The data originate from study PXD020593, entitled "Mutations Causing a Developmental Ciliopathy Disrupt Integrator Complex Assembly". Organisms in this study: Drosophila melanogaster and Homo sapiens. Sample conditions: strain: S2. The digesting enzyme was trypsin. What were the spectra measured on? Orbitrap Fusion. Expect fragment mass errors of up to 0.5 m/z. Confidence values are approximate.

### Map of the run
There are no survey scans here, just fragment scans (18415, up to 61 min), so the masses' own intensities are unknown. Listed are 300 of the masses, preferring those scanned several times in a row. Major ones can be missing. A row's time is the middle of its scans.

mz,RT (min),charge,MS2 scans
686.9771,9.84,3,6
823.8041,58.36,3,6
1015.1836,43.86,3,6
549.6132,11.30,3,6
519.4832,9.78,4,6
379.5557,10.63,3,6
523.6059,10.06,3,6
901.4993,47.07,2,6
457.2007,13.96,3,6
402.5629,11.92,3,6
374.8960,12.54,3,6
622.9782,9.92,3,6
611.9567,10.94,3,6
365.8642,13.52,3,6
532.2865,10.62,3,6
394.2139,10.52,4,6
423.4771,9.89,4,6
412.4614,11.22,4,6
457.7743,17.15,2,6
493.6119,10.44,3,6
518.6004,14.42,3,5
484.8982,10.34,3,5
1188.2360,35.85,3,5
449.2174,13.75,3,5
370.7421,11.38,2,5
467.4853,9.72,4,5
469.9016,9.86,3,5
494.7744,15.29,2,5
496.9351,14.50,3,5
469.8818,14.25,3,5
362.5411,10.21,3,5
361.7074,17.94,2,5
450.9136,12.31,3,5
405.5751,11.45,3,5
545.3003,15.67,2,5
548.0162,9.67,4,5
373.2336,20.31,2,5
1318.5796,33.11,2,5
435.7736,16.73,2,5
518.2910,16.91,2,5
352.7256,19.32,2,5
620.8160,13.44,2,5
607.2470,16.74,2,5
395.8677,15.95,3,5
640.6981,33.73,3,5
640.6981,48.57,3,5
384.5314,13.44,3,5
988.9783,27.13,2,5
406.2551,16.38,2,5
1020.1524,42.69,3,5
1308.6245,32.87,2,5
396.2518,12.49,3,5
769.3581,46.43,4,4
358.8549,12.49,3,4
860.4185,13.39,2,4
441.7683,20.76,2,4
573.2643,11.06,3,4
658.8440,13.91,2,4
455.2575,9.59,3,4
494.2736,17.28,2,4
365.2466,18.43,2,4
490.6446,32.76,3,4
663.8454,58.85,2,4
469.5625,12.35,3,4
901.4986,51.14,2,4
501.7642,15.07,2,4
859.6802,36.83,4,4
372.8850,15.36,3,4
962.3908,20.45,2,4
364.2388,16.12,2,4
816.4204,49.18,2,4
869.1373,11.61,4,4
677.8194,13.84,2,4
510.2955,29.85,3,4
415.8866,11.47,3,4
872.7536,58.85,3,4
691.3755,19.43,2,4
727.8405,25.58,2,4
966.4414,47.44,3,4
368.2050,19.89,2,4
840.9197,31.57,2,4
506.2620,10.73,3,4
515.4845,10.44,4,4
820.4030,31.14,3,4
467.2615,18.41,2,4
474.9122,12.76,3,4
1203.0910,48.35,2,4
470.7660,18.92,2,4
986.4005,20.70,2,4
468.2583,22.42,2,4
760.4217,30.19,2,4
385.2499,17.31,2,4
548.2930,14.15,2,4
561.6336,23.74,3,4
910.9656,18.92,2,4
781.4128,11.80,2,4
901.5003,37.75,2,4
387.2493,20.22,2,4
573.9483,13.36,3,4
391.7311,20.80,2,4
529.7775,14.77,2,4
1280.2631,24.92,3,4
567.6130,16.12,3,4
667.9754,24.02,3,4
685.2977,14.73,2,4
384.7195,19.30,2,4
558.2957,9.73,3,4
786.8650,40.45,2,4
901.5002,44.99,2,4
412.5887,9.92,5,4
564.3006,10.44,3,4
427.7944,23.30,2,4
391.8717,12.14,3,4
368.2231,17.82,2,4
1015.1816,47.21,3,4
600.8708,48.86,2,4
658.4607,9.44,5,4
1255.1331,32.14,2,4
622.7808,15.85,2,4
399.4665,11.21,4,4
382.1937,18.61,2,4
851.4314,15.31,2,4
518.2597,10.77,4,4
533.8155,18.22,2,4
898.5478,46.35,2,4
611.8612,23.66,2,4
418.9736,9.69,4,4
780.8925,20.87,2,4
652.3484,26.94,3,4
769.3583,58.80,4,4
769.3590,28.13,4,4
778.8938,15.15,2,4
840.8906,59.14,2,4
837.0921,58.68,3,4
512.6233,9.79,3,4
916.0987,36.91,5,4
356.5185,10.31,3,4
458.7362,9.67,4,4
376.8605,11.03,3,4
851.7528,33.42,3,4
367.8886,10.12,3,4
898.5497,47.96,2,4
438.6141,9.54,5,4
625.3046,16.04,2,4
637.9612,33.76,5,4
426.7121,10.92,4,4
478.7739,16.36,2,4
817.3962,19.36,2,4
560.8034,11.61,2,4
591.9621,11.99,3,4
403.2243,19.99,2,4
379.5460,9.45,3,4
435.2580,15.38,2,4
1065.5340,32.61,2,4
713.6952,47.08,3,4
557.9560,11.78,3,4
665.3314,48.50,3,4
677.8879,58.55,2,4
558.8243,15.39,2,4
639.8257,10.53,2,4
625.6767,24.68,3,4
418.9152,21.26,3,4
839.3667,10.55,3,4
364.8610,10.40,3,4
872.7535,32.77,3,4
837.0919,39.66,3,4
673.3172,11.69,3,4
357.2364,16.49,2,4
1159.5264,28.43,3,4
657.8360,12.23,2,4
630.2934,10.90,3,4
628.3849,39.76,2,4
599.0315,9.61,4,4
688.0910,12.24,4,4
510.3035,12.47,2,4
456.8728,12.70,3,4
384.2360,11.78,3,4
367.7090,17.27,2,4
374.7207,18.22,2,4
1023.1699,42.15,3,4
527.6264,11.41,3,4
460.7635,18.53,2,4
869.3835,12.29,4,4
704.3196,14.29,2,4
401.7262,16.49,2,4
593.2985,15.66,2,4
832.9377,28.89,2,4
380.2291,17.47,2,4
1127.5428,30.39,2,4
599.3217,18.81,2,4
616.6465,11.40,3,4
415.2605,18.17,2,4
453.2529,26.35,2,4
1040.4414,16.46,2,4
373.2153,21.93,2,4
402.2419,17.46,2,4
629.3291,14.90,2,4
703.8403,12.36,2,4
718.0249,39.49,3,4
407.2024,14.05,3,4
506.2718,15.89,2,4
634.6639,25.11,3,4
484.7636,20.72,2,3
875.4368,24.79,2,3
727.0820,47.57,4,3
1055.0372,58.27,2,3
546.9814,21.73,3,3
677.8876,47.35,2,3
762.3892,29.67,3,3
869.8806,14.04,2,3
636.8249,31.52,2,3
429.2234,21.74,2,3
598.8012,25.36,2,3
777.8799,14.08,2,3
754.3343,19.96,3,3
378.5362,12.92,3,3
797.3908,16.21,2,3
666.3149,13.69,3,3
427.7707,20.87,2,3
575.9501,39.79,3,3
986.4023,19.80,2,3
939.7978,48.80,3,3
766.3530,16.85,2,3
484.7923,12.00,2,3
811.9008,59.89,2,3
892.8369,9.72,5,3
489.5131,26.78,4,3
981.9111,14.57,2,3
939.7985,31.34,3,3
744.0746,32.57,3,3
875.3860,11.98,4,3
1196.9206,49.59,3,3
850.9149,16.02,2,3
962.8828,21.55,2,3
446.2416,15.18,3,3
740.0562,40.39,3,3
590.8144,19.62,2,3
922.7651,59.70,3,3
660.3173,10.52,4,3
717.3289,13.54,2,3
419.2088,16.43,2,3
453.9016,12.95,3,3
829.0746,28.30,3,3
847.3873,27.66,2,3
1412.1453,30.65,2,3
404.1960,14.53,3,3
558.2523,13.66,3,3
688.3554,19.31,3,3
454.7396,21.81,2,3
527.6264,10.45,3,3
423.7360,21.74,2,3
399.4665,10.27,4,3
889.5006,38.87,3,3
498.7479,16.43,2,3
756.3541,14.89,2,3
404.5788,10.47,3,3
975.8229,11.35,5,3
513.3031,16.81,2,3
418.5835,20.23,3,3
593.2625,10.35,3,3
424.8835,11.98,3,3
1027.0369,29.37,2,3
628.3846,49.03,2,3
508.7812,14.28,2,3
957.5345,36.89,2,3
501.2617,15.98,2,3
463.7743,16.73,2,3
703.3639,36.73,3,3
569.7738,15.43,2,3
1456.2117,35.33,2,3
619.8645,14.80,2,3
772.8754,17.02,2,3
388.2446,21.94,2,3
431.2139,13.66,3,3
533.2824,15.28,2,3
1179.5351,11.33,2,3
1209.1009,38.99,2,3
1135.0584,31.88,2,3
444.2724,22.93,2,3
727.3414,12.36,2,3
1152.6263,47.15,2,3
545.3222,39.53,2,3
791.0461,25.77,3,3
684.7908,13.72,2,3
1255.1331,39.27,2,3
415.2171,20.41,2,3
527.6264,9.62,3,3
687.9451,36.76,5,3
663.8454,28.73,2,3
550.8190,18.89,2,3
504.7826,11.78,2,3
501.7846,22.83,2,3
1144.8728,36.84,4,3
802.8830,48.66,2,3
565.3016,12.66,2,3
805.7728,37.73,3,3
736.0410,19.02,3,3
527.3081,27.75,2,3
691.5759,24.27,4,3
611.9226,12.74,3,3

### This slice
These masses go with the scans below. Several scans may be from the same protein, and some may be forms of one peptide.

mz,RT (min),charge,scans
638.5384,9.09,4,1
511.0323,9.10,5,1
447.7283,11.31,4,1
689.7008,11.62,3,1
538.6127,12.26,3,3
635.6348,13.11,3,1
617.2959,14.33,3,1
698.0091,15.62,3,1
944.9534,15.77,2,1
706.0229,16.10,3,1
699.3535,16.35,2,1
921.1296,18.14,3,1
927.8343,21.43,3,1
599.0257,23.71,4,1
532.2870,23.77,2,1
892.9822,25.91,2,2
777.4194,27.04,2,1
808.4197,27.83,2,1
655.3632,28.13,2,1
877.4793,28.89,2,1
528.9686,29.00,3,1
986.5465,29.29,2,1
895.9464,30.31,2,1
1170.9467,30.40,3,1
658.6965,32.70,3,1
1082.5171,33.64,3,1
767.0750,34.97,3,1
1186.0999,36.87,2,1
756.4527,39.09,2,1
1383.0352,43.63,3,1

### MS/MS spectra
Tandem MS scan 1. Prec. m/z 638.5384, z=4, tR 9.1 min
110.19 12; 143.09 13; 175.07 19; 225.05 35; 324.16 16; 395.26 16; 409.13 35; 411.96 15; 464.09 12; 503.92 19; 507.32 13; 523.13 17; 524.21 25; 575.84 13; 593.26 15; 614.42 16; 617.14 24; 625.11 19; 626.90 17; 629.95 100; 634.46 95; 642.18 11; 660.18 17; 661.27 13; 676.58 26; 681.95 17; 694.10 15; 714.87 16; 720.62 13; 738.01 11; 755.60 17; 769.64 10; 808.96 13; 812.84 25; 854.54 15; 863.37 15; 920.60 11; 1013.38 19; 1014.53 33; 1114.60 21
Potential peptides:
1. HSVAESTNTDEEHTPQQHNPHR: 99%
Source protein: Protein split ends (spen, Q8SX83)
Matched peaks: 175.07 [y1+], 225.05 [b2+], 324.16 [b3+], 395.26 [b4+], 409.13 [y3+], 464.09 [b9++], 503.92 [y12+++], 507.32 [y8++], 523.13 [y4+], 524.21 [b5+], 593.26 [b6-H2O+], 660.18 [y5+], 681.95 [y11-H2O++], 755.60 [y12++], 769.64 [b14++], 812.84 [y13++], 854.54 [y14-H2O++], 863.37 [y14++], 920.60 [y15++], 1013.38 [y8+], 1014.53 [y17++], 1114.60 [y9+ or y19++]

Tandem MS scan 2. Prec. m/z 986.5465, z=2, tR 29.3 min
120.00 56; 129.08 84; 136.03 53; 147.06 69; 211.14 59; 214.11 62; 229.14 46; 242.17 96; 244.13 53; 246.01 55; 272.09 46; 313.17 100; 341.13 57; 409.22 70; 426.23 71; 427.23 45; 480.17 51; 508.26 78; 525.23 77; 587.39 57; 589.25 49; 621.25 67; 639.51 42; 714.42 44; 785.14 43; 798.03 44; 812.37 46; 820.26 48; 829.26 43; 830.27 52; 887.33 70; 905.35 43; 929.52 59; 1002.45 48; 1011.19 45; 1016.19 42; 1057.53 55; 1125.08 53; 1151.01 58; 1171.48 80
Potential peptides:
1. QLALVLYDQVQNAQAAVK: 99%
Source protein: Protein split ends (spen, Q8SX83)
Matched peaks: 129.08 [y1-H2O+], 136.03 [immonium Y], 147.06 [y1+], 214.11 [a2+], 242.17 [b2+], 246.01 [y2+], 313.17 [b3+], 409.22 [b4-NH3+], 426.23 [b4+], 508.26 [b5-NH3+], 525.23 [b5+], 587.39 [y6+], 621.25 [b6-NH3+], 829.26 [y8+], 1171.48 [y11+]

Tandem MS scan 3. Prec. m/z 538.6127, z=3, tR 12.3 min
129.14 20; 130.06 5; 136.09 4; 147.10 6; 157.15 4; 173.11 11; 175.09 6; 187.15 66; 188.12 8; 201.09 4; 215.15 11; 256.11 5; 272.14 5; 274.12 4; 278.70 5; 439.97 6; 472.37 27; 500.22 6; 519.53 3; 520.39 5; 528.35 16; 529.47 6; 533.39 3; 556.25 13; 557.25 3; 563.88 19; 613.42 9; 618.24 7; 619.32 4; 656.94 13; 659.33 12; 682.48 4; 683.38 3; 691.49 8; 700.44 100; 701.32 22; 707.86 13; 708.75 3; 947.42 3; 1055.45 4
Potential peptides:
1. TISSVAPSAEDQRPR: 99%
Source protein: Protein split ends (spen, Q8SX83)
Matched peaks: 157.15 [y1-H2O+], 175.09 [y1+], 187.15 [a2+], 215.15 [b2+], 272.14 [y2+], 274.12 [a3+], 278.70 [y4++], 472.37 [b10++], 528.35 [y9++], 556.25 [y4+], 557.25 [y4+ 13C], 563.88 [y10++], 613.42 [y11++], 656.94 [y12++], 691.49 [y13-H2O++], 700.44 [y13++], 1055.45 [y9+]

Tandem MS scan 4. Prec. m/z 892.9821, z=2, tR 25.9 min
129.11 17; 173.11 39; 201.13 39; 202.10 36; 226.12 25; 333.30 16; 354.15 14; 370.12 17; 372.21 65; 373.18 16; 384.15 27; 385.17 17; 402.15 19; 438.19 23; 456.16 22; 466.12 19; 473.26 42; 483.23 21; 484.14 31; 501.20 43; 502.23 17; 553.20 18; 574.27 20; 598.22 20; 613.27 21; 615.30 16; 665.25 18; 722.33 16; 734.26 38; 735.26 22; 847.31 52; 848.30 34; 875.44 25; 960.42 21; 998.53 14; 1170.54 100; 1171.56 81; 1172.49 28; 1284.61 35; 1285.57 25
Potential peptides:
1. SLSNVNPLLLC[Carbamidomethyl]TTPQK: 99%
Source protein: Meiotic 38, isoform C (mei-38, A0A1Z1CH00)
Matched peaks: 129.11 [y1-H2O+], 173.11 [a2+], 201.13 [b2+], 354.15 [y3-H2O+], 372.21 [y3+], 373.18 [y3+ 13C], 384.15 [b4-H2O+], 402.15 [b4+], 456.16 [y4-NH3+], 473.26 [y4+], 483.23 [b5-H2O+], 484.14 [b5-NH3+], 501.20 [b5+], 502.23 [b5+ 13C], 574.27 [y5+], 598.22 [b6-NH3+], 615.30 [b6+], 734.26 [y6+], 735.26 [y6+ 13C], 847.31 [y7+], 848.30 [y7+ 13C], 960.42 [y8+], 1170.54 [y10+], 1171.56 [y10+ 13C], 1284.61 [y11+], 1285.57 [y11+ 13C]

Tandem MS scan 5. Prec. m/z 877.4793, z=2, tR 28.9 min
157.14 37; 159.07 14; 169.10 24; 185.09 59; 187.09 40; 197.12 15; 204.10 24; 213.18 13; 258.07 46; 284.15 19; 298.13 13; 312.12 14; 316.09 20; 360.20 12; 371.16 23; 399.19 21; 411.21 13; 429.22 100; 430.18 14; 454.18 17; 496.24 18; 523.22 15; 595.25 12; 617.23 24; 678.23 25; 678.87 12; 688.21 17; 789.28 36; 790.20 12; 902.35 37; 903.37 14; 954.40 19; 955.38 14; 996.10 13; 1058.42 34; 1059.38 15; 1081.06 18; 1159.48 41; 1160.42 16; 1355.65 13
Potential peptides:
1. ALVDPVTGVITAGMPQGK: 99%
Source protein: Protein split ends (spen, Q8SX83)
Matched peaks: 157.14 [a2+], 185.09 [b2+], 187.09 [y2-NH3+], 204.10 [y2+], 284.15 [b3+], 371.16 [a4+], 399.19 [b4+], 411.21 [y4-H2O+], 429.22 [y4+], 430.18 [y4+ 13C], 496.24 [b5+], 595.25 [b6+], 617.23 [y6+], 678.23 [b7-H2O+ or y14++], 688.21 [y7+], 789.28 [y8+], 790.20 [y8+ 13C], 902.35 [y9+], 903.37 [y9+ 13C], 1058.42 [y11+], 1059.38 [y11+ 13C], 1159.48 [y12+], 1160.42 [y12+ 13C], 1355.65 [y14+]

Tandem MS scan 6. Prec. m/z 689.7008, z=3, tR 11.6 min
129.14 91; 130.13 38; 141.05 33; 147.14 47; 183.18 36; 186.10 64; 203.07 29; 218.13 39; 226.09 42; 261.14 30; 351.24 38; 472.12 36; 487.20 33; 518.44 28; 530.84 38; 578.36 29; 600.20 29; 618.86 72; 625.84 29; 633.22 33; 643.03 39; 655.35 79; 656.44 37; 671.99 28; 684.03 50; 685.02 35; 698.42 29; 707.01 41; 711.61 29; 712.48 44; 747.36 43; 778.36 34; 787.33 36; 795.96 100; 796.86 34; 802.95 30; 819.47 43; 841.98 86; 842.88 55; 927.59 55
Potential peptides:
1. NVHLNAHQNQQQPQVIAK: 90%
Source protein: Protein split ends (spen, Q8SX83)
Matched peaks: 129.14 [y1-H2O+], 147.14 [y1+], 186.10 [a2+], 218.13 [y2+], 351.24 [b3+], 578.36 [b5+], 618.86 [y16+++], 643.03 [b11++], 655.35 [y6+], 656.44 [y6+ 13C], 684.03 [precursor-H2O+++], 707.01 [b12++], 819.47 [b14++], 927.59 [y16++]

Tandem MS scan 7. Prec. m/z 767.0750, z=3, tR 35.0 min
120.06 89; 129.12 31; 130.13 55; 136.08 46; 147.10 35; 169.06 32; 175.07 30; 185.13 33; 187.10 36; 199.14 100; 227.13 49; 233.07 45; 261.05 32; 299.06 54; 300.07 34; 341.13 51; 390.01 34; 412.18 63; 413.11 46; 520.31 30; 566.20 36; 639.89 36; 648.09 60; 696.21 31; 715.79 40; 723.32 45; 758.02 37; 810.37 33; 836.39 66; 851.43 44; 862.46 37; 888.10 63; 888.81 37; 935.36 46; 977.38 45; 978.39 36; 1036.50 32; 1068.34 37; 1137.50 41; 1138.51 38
Potential peptides:
1. IINALPYETFTTVLFYTHR: 99%
Source protein: COMM domain-containing protein 10 homolog Vlet (Vlet, Q9VYV9)
Matched peaks: 120.06 [immonium F], 136.08 [immonium Y], 175.07 [y1+], 199.14 [a2+], 227.13 [b2+], 341.13 [b3+], 412.18 [b4+], 413.11 [y3+], 723.32 [y5+], 758.02 [y12++], 836.39 [y6+], 862.46 [b15++], 888.10 [y14++], 935.36 [y7+], 1036.50 [y8+], 1137.50 [y9+]

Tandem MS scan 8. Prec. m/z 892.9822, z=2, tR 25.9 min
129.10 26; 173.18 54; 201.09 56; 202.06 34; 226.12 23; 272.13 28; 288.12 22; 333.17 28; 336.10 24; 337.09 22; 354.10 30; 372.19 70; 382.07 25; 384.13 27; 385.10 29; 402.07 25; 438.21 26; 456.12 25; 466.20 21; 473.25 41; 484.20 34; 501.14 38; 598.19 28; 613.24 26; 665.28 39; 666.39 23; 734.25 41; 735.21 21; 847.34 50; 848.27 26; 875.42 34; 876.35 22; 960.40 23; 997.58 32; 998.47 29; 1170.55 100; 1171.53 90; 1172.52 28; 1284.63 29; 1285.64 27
Same precursor as scan 4 and at about the same time. The peaks in common include that scan's b5+, y3+, y4+, y6+, y7+, y8+, y10+ and y11+.
Potential peptides:
1. SLSNVNPLLLC[Carbamidomethyl]TTPQK: 99%
Source protein: Meiotic 38, isoform C (mei-38, A0A1Z1CH00)
Matched peaks: 129.10 [y1-H2O+], 173.18 [a2+], 201.09 [b2+], 288.12 [b3+], 354.10 [y3-H2O+], 372.19 [y3+], 384.13 [b4-H2O+], 385.10 [b4-NH3+], 402.07 [b4+], 456.12 [y4-NH3+], 473.25 [y4+], 484.20 [b5-NH3+], 501.14 [b5+], 598.19 [b6-NH3+], 734.25 [y6+], 735.21 [y6+ 13C], 847.34 [y7+], 848.27 [y7+ 13C], 960.40 [y8+], 1170.55 [y10+], 1171.53 [y10+ 13C], 1284.63 [y11+], 1285.64 [y11+ 13C]

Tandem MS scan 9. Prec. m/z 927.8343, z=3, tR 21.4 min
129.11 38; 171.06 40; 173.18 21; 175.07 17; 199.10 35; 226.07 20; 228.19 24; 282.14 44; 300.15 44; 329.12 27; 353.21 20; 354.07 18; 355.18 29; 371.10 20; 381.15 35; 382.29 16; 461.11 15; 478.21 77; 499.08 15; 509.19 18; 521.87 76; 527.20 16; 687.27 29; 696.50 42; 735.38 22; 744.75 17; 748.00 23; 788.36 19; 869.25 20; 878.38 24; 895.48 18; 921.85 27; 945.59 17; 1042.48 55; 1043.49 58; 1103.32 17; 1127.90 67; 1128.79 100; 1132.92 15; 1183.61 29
Potential peptides:
1. VVTVQPQQATQSQVASSPPLGSLPPHK: 90%
Source protein: Protein split ends (spen, Q8SX83)
Matched peaks: 129.11 [y1-H2O+], 171.06 [a2+], 199.10 [b2+], 282.14 [b3-H2O+], 300.15 [b3+], 381.15 [y3+], 461.11 [y4-NH3+], 478.21 [y4+], 509.19 [b5-H2O+], 521.87 [y10++], 527.20 [b5+], 735.38 [y7+], 748.00 [b14++], 921.85 [precursor-H2O+++], 945.59 [y9+], 1042.48 [y10+], 1043.49 [b21-H2O++], 1127.90 [y22++], 1183.61 [y23-NH3++ or y23-H2O++]

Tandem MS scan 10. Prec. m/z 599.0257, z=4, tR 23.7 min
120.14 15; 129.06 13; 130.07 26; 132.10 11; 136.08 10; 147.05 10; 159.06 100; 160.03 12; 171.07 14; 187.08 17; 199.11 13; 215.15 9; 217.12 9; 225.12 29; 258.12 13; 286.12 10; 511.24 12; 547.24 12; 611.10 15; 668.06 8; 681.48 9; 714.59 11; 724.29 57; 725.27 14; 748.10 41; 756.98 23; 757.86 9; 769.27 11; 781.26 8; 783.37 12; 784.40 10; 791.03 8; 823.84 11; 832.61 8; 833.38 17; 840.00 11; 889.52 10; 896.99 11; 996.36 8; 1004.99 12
Potential peptides: no reliable match

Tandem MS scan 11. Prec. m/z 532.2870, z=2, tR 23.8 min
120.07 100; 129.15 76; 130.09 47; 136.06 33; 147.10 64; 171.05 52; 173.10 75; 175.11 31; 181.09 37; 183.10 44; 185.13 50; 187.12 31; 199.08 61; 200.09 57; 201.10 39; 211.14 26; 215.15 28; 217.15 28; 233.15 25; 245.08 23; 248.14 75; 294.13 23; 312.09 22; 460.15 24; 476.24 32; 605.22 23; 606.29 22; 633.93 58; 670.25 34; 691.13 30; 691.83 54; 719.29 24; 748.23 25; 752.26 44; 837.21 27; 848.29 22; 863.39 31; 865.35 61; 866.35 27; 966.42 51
Potential peptides:
1. PTLFELDTK: 90%
Matched peaks: 120.07 [immonium F], 129.15 [y1-H2O+], 147.10 [y1+], 171.05 [a2+], 181.09 [b2-H2O+], 199.08 [b2+], 248.14 [y2+], 294.13 [b3-H2O+], 312.09 [b3+], 476.24 [y4+], 605.22 [y5+], 752.26 [y6+], 865.35 [y7+], 866.35 [y7+ 13C], 966.42 [y8+]

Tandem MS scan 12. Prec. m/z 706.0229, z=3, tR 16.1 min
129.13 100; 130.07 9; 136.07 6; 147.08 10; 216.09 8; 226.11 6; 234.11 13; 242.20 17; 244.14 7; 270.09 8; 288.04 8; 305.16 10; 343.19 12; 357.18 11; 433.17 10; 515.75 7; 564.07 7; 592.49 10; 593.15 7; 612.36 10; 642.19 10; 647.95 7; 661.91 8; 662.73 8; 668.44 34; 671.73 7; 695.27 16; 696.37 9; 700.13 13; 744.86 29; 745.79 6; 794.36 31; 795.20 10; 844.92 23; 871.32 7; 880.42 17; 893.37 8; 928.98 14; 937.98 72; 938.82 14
Potential peptides:
1. LKDATVSQAGDHVVMMGAASK: 99%
Source protein: Protein hu-li tai shao (hts, Q02645)
Matched peaks: 129.13 [y1-H2O+], 147.08 [y1+], 216.09 [y2-H2O+], 234.11 [y2+], 242.20 [b2+], 288.04 [y3-NH3+], 305.16 [y3+], 357.18 [b3+], 433.17 [y5+], 515.75 [y10++], 612.36 [b12++], 661.91 [b13++], 668.44 [y20+++], 695.27 [y7+], 696.37 [y7+ 13C], 700.13 [precursor-H2O+++], 744.86 [y15++], 794.36 [y8+], 795.20 [y8+ 13C], 844.92 [y17++], 880.42 [y18++], 893.37 [y9+], 928.98 [y19-H2O++], 937.98 [y19++]

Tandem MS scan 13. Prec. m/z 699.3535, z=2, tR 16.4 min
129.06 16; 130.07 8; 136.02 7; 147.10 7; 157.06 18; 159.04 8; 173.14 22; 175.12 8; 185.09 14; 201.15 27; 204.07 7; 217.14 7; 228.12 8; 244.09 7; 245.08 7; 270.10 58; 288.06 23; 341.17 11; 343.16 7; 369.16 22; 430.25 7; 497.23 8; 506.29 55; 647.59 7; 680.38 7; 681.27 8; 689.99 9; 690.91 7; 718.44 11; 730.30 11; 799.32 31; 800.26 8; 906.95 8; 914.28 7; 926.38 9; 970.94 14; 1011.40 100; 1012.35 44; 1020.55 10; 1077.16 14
Potential peptides:
1. SLSVPDGPQSSPAR: 99%
Source protein: Protein split ends (spen, Q8SX83)
Matched peaks: 157.06 [y1-H2O+], 173.14 [a2+], 175.12 [y1+], 201.15 [b2+], 228.12 [y2-H2O+], 270.10 [b3-H2O+], 288.06 [b3+], 343.16 [y3+], 369.16 [b4-H2O+], 430.25 [y4+], 497.23 [y10-H2O++], 506.29 [y10++], 799.32 [y8+], 800.26 [y8+ 13C], 914.28 [y9+], 1011.40 [y10+], 1012.35 [y10+ 13C]

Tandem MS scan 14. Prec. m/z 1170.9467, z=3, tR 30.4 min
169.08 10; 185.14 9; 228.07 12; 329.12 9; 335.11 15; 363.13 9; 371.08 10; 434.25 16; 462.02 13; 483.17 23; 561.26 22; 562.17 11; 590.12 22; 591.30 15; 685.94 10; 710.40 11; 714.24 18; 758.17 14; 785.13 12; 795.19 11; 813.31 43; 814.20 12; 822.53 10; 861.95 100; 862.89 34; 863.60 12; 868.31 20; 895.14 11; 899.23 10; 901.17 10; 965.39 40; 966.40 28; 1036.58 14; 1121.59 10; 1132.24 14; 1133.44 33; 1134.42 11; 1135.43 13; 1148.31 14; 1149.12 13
Potential peptides:
1. GLQYPFPSHPPLPNTAAPPPAVQPAPPPLPEMGK: 90%
Source protein: Protein split ends (spen, Q8SX83)
Matched peaks: 335.11 [y3+], 462.02 [b4+], 483.17 [y9++], 561.26 [y5+], 813.31 [y16++], 861.95 [y17++], 868.31 [y8+], 895.14 [b17++], 965.39 [y9+], 966.40 [y9+ 13C], 1036.58 [y10+], 1133.44 [y11+], 1134.42 [y11+ 13C]

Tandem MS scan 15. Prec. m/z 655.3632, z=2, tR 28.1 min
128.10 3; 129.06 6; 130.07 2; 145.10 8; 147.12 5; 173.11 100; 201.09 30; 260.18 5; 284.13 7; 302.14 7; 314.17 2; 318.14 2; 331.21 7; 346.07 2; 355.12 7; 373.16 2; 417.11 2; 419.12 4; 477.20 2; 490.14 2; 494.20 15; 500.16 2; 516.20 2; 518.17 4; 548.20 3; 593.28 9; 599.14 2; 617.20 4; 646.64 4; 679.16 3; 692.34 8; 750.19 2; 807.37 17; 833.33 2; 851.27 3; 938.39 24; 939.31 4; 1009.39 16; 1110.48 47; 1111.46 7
Potential peptides:
1. FSELATKC[Carbamidomethyl]IIK: 90%
Source protein: Retinoic acid receptor beta (RARB, P10826, Homo sapiens) (or a close relative)
Matched peaks: 129.06 [y1-H2O+], 147.12 [y1+], 260.18 [y2+], 331.21 [y5++], 346.07 [b3-H2O+], 355.12 [y3-H2O+], 373.16 [y3+], 477.20 [b4+], 516.20 [y4-NH3+], 548.20 [b5+], 833.33 [y7+]

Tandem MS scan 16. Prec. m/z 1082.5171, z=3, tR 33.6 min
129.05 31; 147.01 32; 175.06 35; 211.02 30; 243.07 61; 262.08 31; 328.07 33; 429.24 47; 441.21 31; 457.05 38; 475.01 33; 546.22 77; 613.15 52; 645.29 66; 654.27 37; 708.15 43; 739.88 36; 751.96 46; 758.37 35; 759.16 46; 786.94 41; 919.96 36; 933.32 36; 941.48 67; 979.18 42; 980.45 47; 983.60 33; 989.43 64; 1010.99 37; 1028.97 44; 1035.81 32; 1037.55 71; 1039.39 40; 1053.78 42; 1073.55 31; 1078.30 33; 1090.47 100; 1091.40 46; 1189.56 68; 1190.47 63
Potential peptides:
1. NQWYDPSSSDFALGSSSNIVTGSSLVANVSR: 90%
Source protein: Protein split ends (spen, Q8SX83)
Matched peaks: 175.06 [y1+], 243.07 [b2+], 262.08 [y2+], 429.24 [b3+], 546.22 [y5+], 645.29 [y6+], 758.37 [y7+], 989.43 [y10+], 1028.97 [b19++], 1078.30 [b20++], 1090.47 [y11+], 1091.40 [y11+ 13C], 1189.56 [y12+], 1190.47 [y12+ 13C]

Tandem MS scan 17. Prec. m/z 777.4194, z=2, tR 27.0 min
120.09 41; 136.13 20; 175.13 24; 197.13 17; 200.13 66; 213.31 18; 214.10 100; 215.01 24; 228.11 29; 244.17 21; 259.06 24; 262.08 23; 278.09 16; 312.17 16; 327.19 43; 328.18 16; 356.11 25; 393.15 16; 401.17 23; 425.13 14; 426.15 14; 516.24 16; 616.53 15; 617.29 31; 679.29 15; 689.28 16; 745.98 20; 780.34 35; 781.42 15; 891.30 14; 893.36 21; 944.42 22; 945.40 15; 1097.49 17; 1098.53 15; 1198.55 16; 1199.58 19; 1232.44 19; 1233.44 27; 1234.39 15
Potential peptides:
1. NLQTGFITYLQQK: 99%
Source protein: Protein split ends (spen, Q8SX83)
Matched peaks: 120.09 [immonium F], 136.13 [immonium Y], 200.13 [a2+], 228.11 [b2+], 356.11 [b3+], 516.24 [y4+], 679.29 [y5+], 780.34 [y6+], 781.42 [y6+ 13C], 893.36 [y7+], 1097.49 [y9+], 1098.53 [y9+ 13C], 1198.55 [y10+]

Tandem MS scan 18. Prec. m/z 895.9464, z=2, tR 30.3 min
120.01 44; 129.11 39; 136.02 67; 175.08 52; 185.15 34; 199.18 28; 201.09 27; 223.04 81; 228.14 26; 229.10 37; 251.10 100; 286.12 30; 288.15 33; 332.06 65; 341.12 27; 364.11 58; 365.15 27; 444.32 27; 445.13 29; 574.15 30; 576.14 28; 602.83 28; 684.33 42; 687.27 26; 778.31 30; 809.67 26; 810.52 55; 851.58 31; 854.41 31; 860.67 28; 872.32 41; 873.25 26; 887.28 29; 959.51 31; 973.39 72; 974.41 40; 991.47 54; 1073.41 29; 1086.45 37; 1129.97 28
Potential peptides:
1. TDDIMEITSTGPLEIR: 99%
Source protein: Guanine nucleotide-binding protein-like 3 homolog (Ns1, Q8MT06)
Matched peaks: 175.08 [y1+], 288.15 [y2+], 332.06 [b3+], 445.13 [b4+], 576.14 [b5+], 684.33 [y6+], 687.27 [b6-H2O+], 872.32 [y8+], 873.25 [y8+ 13C], 973.39 [y9+], 974.41 [y9+ 13C], 1086.45 [y10+]

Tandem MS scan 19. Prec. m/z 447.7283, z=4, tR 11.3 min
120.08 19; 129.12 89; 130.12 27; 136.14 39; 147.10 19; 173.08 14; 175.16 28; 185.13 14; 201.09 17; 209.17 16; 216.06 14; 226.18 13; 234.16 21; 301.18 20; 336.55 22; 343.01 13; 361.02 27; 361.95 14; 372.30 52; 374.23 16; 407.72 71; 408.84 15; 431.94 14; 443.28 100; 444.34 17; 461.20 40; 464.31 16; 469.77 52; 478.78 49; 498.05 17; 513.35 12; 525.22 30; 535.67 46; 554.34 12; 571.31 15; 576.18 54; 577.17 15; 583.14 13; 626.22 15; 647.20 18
Potential peptides:
1. HAALAHAAAAANAADSAQR: 99%
Source protein: Uncharacterized protein, isoform I (Dmel\CG43736, M9PGK3)
Matched peaks: 175.16 [y1+], 209.17 [b2+], 301.18 [b6++], 372.30 [b8++], 374.23 [y3+], 407.72 [b9++], 461.20 [y4+], 464.31 [b5+], 469.77 [b11-H2O++], 478.78 [b11++], 535.67 [b12++], 571.31 [b13++], 576.18 [y5+], 577.17 [y5+ 13C], 647.20 [y6+]

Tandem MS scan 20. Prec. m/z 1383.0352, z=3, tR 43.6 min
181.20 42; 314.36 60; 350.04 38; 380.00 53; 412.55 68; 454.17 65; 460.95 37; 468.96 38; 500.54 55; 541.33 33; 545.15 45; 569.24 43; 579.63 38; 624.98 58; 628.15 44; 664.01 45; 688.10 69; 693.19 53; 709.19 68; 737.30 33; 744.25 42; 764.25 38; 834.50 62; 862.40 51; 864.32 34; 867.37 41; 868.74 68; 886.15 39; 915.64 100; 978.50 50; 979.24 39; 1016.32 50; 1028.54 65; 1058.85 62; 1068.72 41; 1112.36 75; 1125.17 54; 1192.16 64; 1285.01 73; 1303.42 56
Potential peptides:
1. AFSTC[Carbamidomethyl]GSHLTAVALFYGSIIYVYFRPLSMYSVVRDR: 30%
Source protein: Olfactory receptor 1L6 (OR1L6, Q8NGR2, Homo sapiens), if the peptide is right
Matched peaks: 545.15 [y4+], 1112.36 [y9+], 1303.42 [b13+]

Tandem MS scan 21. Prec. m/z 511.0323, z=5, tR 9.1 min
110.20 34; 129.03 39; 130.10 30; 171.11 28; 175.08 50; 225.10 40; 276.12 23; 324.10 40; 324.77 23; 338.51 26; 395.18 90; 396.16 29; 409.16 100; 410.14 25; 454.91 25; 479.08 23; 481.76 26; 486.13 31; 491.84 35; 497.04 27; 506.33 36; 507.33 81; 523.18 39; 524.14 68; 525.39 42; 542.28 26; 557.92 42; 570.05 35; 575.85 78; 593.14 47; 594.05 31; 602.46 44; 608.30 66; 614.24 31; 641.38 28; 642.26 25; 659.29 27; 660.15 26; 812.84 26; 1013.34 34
The same neutral mass as scan 1, in a different charge state and at about the same time. Recurring here: scan 1's b3+, b4+, b5+, y1+, y3+, y4+, y8+ and y13++.
Potential peptides:
1. HSVAESTNTDEEHTPQQHNPHR: 99%
Source protein: Protein split ends (spen, Q8SX83)
Matched peaks: 175.08 [y1+], 225.10 [b2+], 324.10 [b3+], 395.18 [b4+], 396.16 [b4+ 13C], 409.16 [y3+], 410.14 [y3+ 13C], 523.18 [y4+], 524.14 [b5+], 542.28 [y13+++], 557.92 [y9++], 575.85 [y14+++], 614.24 [y15+++], 812.84 [y13++], 1013.34 [y8+]

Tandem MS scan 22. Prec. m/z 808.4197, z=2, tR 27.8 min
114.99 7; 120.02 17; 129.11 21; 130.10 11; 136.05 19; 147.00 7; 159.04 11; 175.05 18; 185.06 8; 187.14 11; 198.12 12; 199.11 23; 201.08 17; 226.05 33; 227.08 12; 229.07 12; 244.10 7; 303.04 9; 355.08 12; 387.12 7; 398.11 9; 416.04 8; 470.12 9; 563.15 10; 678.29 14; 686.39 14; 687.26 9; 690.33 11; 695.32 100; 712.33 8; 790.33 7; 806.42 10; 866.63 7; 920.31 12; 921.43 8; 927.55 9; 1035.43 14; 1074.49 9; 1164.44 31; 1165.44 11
Potential peptides:
1. LIPQEDLEDFQIR: 99%
Source protein: Condensin complex subunit 2 (barr, P91663)
Matched peaks: 120.02 [immonium F], 175.05 [y1+], 199.11 [a2+], 227.08 [b2+], 398.11 [y3-H2O+], 416.04 [y3+], 563.15 [y4+ or b5-H2O+], 678.29 [y5+], 686.39 [y11-H2O++], 695.32 [y11++], 790.33 [y6-NH3+], 920.31 [y7+], 921.43 [y7+ 13C], 1035.43 [y8+ or b9-H2O+], 1164.44 [y9+], 1165.44 [y9+ 13C]

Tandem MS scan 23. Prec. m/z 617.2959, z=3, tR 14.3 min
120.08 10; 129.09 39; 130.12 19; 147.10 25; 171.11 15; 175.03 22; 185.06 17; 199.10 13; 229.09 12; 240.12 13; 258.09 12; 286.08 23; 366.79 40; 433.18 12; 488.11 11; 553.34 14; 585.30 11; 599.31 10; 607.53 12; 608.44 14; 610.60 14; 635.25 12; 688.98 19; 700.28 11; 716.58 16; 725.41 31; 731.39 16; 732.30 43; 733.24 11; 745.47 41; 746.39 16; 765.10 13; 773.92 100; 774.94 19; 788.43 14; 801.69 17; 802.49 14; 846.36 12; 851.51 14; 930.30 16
Potential peptides:
1. DSTPPGHVEPTPAMSAQK: 90%
Source protein: Protein split ends (spen, Q8SX83)
Matched peaks: 129.09 [y1-H2O+], 147.10 [y1+], 175.03 [a2+], 185.06 [b2-H2O+], 258.09 [y2-NH3+], 286.08 [b3-H2O+], 366.79 [y7++], 433.18 [y4+], 599.31 [b12-H2O++], 608.44 [b12++], 635.25 [y6+], 700.28 [b14-H2O++], 725.41 [y14++], 732.30 [y7+], 733.24 [y7+ 13C], 773.92 [y15++], 788.43 [b16++], 930.30 [y9+]

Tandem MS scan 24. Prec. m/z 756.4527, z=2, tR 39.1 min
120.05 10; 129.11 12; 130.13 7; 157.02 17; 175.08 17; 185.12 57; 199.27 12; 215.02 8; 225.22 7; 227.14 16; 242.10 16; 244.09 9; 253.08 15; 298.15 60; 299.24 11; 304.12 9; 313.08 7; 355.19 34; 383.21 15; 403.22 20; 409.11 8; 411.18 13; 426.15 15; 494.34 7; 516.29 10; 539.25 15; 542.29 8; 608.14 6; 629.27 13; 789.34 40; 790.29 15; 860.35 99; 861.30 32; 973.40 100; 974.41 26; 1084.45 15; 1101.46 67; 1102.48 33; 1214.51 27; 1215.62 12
Potential peptides:
1. IALLQLAC[Carbamidomethyl]LLVER: 99%
Source protein: Transcription-associated protein 1 (Nipped-A, Q8I8U7)
Matched peaks: 157.02 [a2+ or y1-H2O+], 175.08 [y1+], 185.12 [b2+], 298.15 [b3+], 304.12 [y2+], 383.21 [a4+], 403.22 [y3+], 411.18 [b4+], 516.29 [y4+], 539.25 [b5+], 542.29 [y9-H2O++], 608.14 [y10++], 629.27 [y5+], 789.34 [y6+], 790.29 [y6+ 13C], 860.35 [y7+], 861.30 [y7+ 13C], 973.40 [y8+], 974.41 [y8+ 13C], 1084.45 [y9-NH3+], 1101.46 [y9+], 1102.48 [y9+ 13C], 1214.51 [y10+], 1215.62 [y10+ 13C]

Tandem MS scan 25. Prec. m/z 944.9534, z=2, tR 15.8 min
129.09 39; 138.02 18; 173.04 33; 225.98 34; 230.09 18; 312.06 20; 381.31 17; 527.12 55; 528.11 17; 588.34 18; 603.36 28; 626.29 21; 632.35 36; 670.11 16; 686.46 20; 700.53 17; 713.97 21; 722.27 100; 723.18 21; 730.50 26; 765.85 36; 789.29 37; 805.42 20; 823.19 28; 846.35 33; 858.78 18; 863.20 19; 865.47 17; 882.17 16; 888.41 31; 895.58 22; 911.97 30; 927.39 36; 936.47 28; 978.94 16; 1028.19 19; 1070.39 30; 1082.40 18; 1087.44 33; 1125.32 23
Potential peptides:
1. TAADSPQMAQVYVHNTR: 99%
Source protein: Protein split ends (spen, Q8SX83)
Matched peaks: 173.04 [b2+], 225.98 [b3-H2O+], 527.12 [y4+], 528.11 [y4+ 13C], 626.29 [y5+], 722.27 [y12++], 765.85 [y13++], 789.29 [y6+], 858.78 [y15++], 888.41 [y7+], 1082.40 [b11-H2O+], 1087.44 [y9+]

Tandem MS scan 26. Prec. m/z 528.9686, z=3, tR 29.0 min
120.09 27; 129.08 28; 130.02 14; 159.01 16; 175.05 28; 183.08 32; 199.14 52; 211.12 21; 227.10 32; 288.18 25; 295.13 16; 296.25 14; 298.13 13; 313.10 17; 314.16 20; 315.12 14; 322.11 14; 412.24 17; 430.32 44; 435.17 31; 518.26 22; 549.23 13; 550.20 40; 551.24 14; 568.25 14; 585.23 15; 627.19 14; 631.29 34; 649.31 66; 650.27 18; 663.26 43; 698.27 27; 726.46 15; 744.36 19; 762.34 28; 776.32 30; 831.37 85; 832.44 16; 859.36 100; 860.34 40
Potential peptides:
1. WKPSQVPLVDLFR: 99%
Source protein: HL01515p (Dmel\CG5973, Q9VM11)
Matched peaks: 120.09 [immonium F], 159.01 [immonium W], 175.05 [y1+], 298.13 [b2-NH3+], 314.16 [b5++], 322.11 [y2+], 412.24 [b3+ or b7++], 430.32 [y7++], 435.17 [y3+], 518.26 [b9++], 550.20 [y4+], 551.24 [y4+ 13C], 627.19 [b5+], 631.29 [y5-H2O+], 649.31 [y5+], 650.27 [y5+ 13C], 726.46 [b6+], 744.36 [y6-H2O+], 762.34 [y6+], 859.36 [y7+], 860.34 [y7+ 13C]

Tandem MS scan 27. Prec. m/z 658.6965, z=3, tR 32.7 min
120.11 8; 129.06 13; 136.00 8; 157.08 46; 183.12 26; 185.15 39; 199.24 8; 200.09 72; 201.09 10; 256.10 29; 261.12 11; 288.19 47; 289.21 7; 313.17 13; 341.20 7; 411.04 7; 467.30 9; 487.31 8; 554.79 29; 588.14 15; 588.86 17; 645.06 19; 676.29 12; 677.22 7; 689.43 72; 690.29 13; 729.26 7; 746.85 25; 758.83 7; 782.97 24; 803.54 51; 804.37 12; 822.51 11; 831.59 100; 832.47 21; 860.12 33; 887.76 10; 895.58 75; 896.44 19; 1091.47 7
Potential peptides:
1. AQLPPNSWTHLLELLNK: 90%
Source protein: RE17665p (Dmel\CG8191, Q9VXR2)
Matched peaks: 129.06 [y1-H2O+], 157.08 [b3++], 183.12 [b2-NH3+], 200.09 [b2+], 261.12 [y2+], 313.17 [b3+], 487.31 [y4+], 554.79 [y14+++], 729.26 [y6+], 782.97 [y13++], 822.51 [y14-H2O++], 831.59 [y14++], 887.76 [y15++]

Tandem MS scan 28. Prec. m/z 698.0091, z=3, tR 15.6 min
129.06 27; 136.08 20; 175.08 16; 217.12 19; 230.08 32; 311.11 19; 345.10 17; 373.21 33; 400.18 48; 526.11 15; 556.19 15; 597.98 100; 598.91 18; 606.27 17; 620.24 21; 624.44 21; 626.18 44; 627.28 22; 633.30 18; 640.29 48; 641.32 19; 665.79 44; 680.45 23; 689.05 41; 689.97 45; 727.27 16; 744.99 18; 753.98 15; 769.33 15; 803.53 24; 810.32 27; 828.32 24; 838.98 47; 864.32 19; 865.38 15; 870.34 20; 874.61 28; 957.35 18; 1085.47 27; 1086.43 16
Potential peptides:
1. TDQAAVQMHFVHGNPNVAR: 99%
Source protein: Protein split ends (spen, Q8SX83)
Matched peaks: 175.08 [y1+], 217.12 [b2+], 230.08 [y4++], 345.10 [b3+ or y3+], 556.19 [y5+ or y10++], 606.27 [b11-NH3++ or b11-H2O++], 624.44 [y11++], 626.18 [y17+++], 640.29 [b18+++], 689.97 [y12++], 727.27 [y7+], 753.98 [y13++], 769.33 [b14++], 803.53 [y14++], 828.32 [b8-NH3+], 838.98 [y15++], 864.32 [y8+], 874.61 [y16++ or b16++]

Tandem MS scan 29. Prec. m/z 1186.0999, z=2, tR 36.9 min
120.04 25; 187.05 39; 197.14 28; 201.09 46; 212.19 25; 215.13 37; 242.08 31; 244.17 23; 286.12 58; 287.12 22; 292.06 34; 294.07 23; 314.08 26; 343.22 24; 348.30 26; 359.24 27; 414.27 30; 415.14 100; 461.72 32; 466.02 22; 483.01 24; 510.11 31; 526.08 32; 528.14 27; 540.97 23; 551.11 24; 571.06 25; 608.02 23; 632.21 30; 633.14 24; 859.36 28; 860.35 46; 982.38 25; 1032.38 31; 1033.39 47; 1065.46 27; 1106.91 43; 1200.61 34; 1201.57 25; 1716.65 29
Potential peptides:
1. TLAEIQPAWSEIGDLDWSAIR: 90%
Source protein: RE17665p (Dmel\CG8191, Q9VXR2)
Matched peaks: 187.05 [a2+], 197.14 [b2-H2O+], 215.13 [b2+], 286.12 [b3+], 359.24 [y3+], 415.14 [b4+], 510.11 [b5-H2O+], 528.14 [b5+], 632.21 [y5+], 860.35 [y7+], 982.38 [a9+], 1032.38 [y9+]

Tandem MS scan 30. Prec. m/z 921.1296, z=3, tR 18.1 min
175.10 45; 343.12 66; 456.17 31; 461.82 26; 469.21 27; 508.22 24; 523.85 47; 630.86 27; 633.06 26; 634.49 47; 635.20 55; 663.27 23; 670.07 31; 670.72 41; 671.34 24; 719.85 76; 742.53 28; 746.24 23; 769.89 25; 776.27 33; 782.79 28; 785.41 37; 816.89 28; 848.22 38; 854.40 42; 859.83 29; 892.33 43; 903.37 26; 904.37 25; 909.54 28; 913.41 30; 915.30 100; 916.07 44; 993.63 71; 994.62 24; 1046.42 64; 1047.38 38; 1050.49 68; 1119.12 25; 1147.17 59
Potential peptides:
1. SPQGVGHLGGSTSIFASQQHNSQLPAR: 90%
Source protein: Protein split ends (spen, Q8SX83)
Matched peaks: 175.10 [y1+], 343.12 [y3+], 456.17 [y4+], 461.82 [y8++], 469.21 [b5+], 508.22 [b6-H2O+], 630.86 [b14-H2O++], 663.27 [b7+], 671.34 [y6+], 742.53 [y13++], 746.24 [y21+++], 776.27 [b8+], 785.41 [y7+], 859.83 [y25+++], 892.33 [y26+++], 915.30 [precursor-H2O+++], 993.63 [y19++], 1046.42 [b21++], 1050.49 [y9+], 1147.17 [y22++]

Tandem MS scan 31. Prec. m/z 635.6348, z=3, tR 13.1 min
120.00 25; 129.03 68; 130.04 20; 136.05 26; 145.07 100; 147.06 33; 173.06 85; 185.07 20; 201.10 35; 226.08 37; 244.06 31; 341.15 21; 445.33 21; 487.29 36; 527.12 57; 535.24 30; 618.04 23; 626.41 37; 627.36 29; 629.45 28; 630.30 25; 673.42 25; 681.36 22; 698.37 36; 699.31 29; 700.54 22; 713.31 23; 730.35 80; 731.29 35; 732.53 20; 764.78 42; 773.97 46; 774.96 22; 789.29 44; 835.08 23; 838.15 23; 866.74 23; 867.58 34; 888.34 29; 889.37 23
Compared with scan 25, the neutral mass is about 15.99 Da heavier. The peaks in common include scan 25's b2+, y4+, y5+, y6+ and y7+. Shifted by that mass, divided by the ion's charge: scan 25's y12++ to 730.35, y13++ to 773.97, y15++ to 866.74.
Potential peptides:
1. TAADSPQM[Oxidation]AQVYVHNTR: 99%
Source protein: Protein split ends (spen, Q8SX83)
Matched peaks: 136.05 [immonium Y], 145.07 [a2+], 173.06 [b2+], 226.08 [b3-H2O+], 244.06 [b3+], 341.15 [b4-H2O+], 445.33 [b9++], 487.29 [y12+++], 527.12 [y4+], 618.04 [y10++], 626.41 [y5+], 730.35 [y12++], 773.97 [y13++], 789.29 [y6+], 866.74 [y15++], 888.34 [y7+]

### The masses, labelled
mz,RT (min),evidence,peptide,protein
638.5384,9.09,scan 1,HSVAESTNTDEEHTPQQHNPHR,spen
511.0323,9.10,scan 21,HSVAESTNTDEEHTPQQHNPHR,spen
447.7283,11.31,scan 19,HAALAHAAAAANAADSAQR,"Uncharacterized protein, isoform I (M9PGK3)"
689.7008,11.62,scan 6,NVHLNAHQNQQQPQVIAK,spen
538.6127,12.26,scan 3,TISSVAPSAEDQRPR,spen
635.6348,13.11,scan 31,TAADSPQM[Oxidation]AQVYVHNTR,spen
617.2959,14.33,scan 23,DSTPPGHVEPTPAMSAQK,spen
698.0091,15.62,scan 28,TDQAAVQMHFVHGNPNVAR,spen
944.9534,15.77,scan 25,TAADSPQMAQVYVHNTR,spen
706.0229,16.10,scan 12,LKDATVSQAGDHVVMMGAASK,hts
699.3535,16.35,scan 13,SLSVPDGPQSSPAR,spen
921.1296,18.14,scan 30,SPQGVGHLGGSTSIFASQQHNSQLPAR,spen
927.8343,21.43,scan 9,VVTVQPQQATQSQVASSPPLGSLPPHK,spen
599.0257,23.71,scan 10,unknown,-
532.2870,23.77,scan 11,PTLFELDTK,-
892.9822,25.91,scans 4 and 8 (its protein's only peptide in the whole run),SLSNVNPLLLC[Carbamidomethyl]TTPQK,mei-38 (rests on one peptide)
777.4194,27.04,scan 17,NLQTGFITYLQQK,spen
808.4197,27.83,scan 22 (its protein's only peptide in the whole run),LIPQEDLEDFQIR,barr (rests on one peptide)
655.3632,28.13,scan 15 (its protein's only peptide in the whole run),FSELATKC[Carbamidomethyl]IIK,RARB (or a close relative) (rests on one peptide)
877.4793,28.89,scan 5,ALVDPVTGVITAGMPQGK,spen
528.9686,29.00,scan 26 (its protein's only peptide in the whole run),WKPSQVPLVDLFR,HL01515p (Q9VM11) (rests on one peptide)
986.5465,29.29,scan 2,QLALVLYDQVQNAQAAVK,spen
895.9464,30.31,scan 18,TDDIMEITSTGPLEIR,Ns1
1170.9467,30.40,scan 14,GLQYPFPSHPPLPNTAAPPPAVQPAPPPLPEMGK,spen
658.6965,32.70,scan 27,AQLPPNSWTHLLELLNK,RE17665p (Q9VXR2)
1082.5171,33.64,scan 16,NQWYDPSSSDFALGSSSNIVTGSSLVANVSR,spen
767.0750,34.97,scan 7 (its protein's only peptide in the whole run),IINALPYETFTTVLFYTHR,Vlet (rests on one peptide)
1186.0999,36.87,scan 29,TLAEIQPAWSEIGDLDWSAIR,RE17665p (Q9VXR2)
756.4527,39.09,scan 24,IALLQLAC[Carbamidomethyl]LLVER,Nipped-A
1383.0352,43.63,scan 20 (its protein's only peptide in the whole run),AFSTC[Carbamidomethyl]GSHLTAVALFYGSIIYVYFRPLSMYSVVRDR (only a guess),"OR1L6, if the peptide is right (rests on one peptide)"

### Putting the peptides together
- Scans 1, 2, 3, 5, 6, 9, 13, 14, 16, 17, 21, 23, 25, 28, 30 and 31: 14 peptides of Protein split ends (spen, Q8SX83). These scans cover residues 770-787, 1559-1589, 1705-1738, 1754-1767, 2321-2342, 3779-3823, 3973-3999, 4117-4134, 4439-4453, 4710-4727, 5256-5272, 5412-5430 and 5491-5503 of its 5560 residues.
- Scans 27 and 29: 2 peptides of RE17665p (Dmel\CG8191, Q9VXR2). These scans cover residues 122-142 and 323-339 of its 345 residues.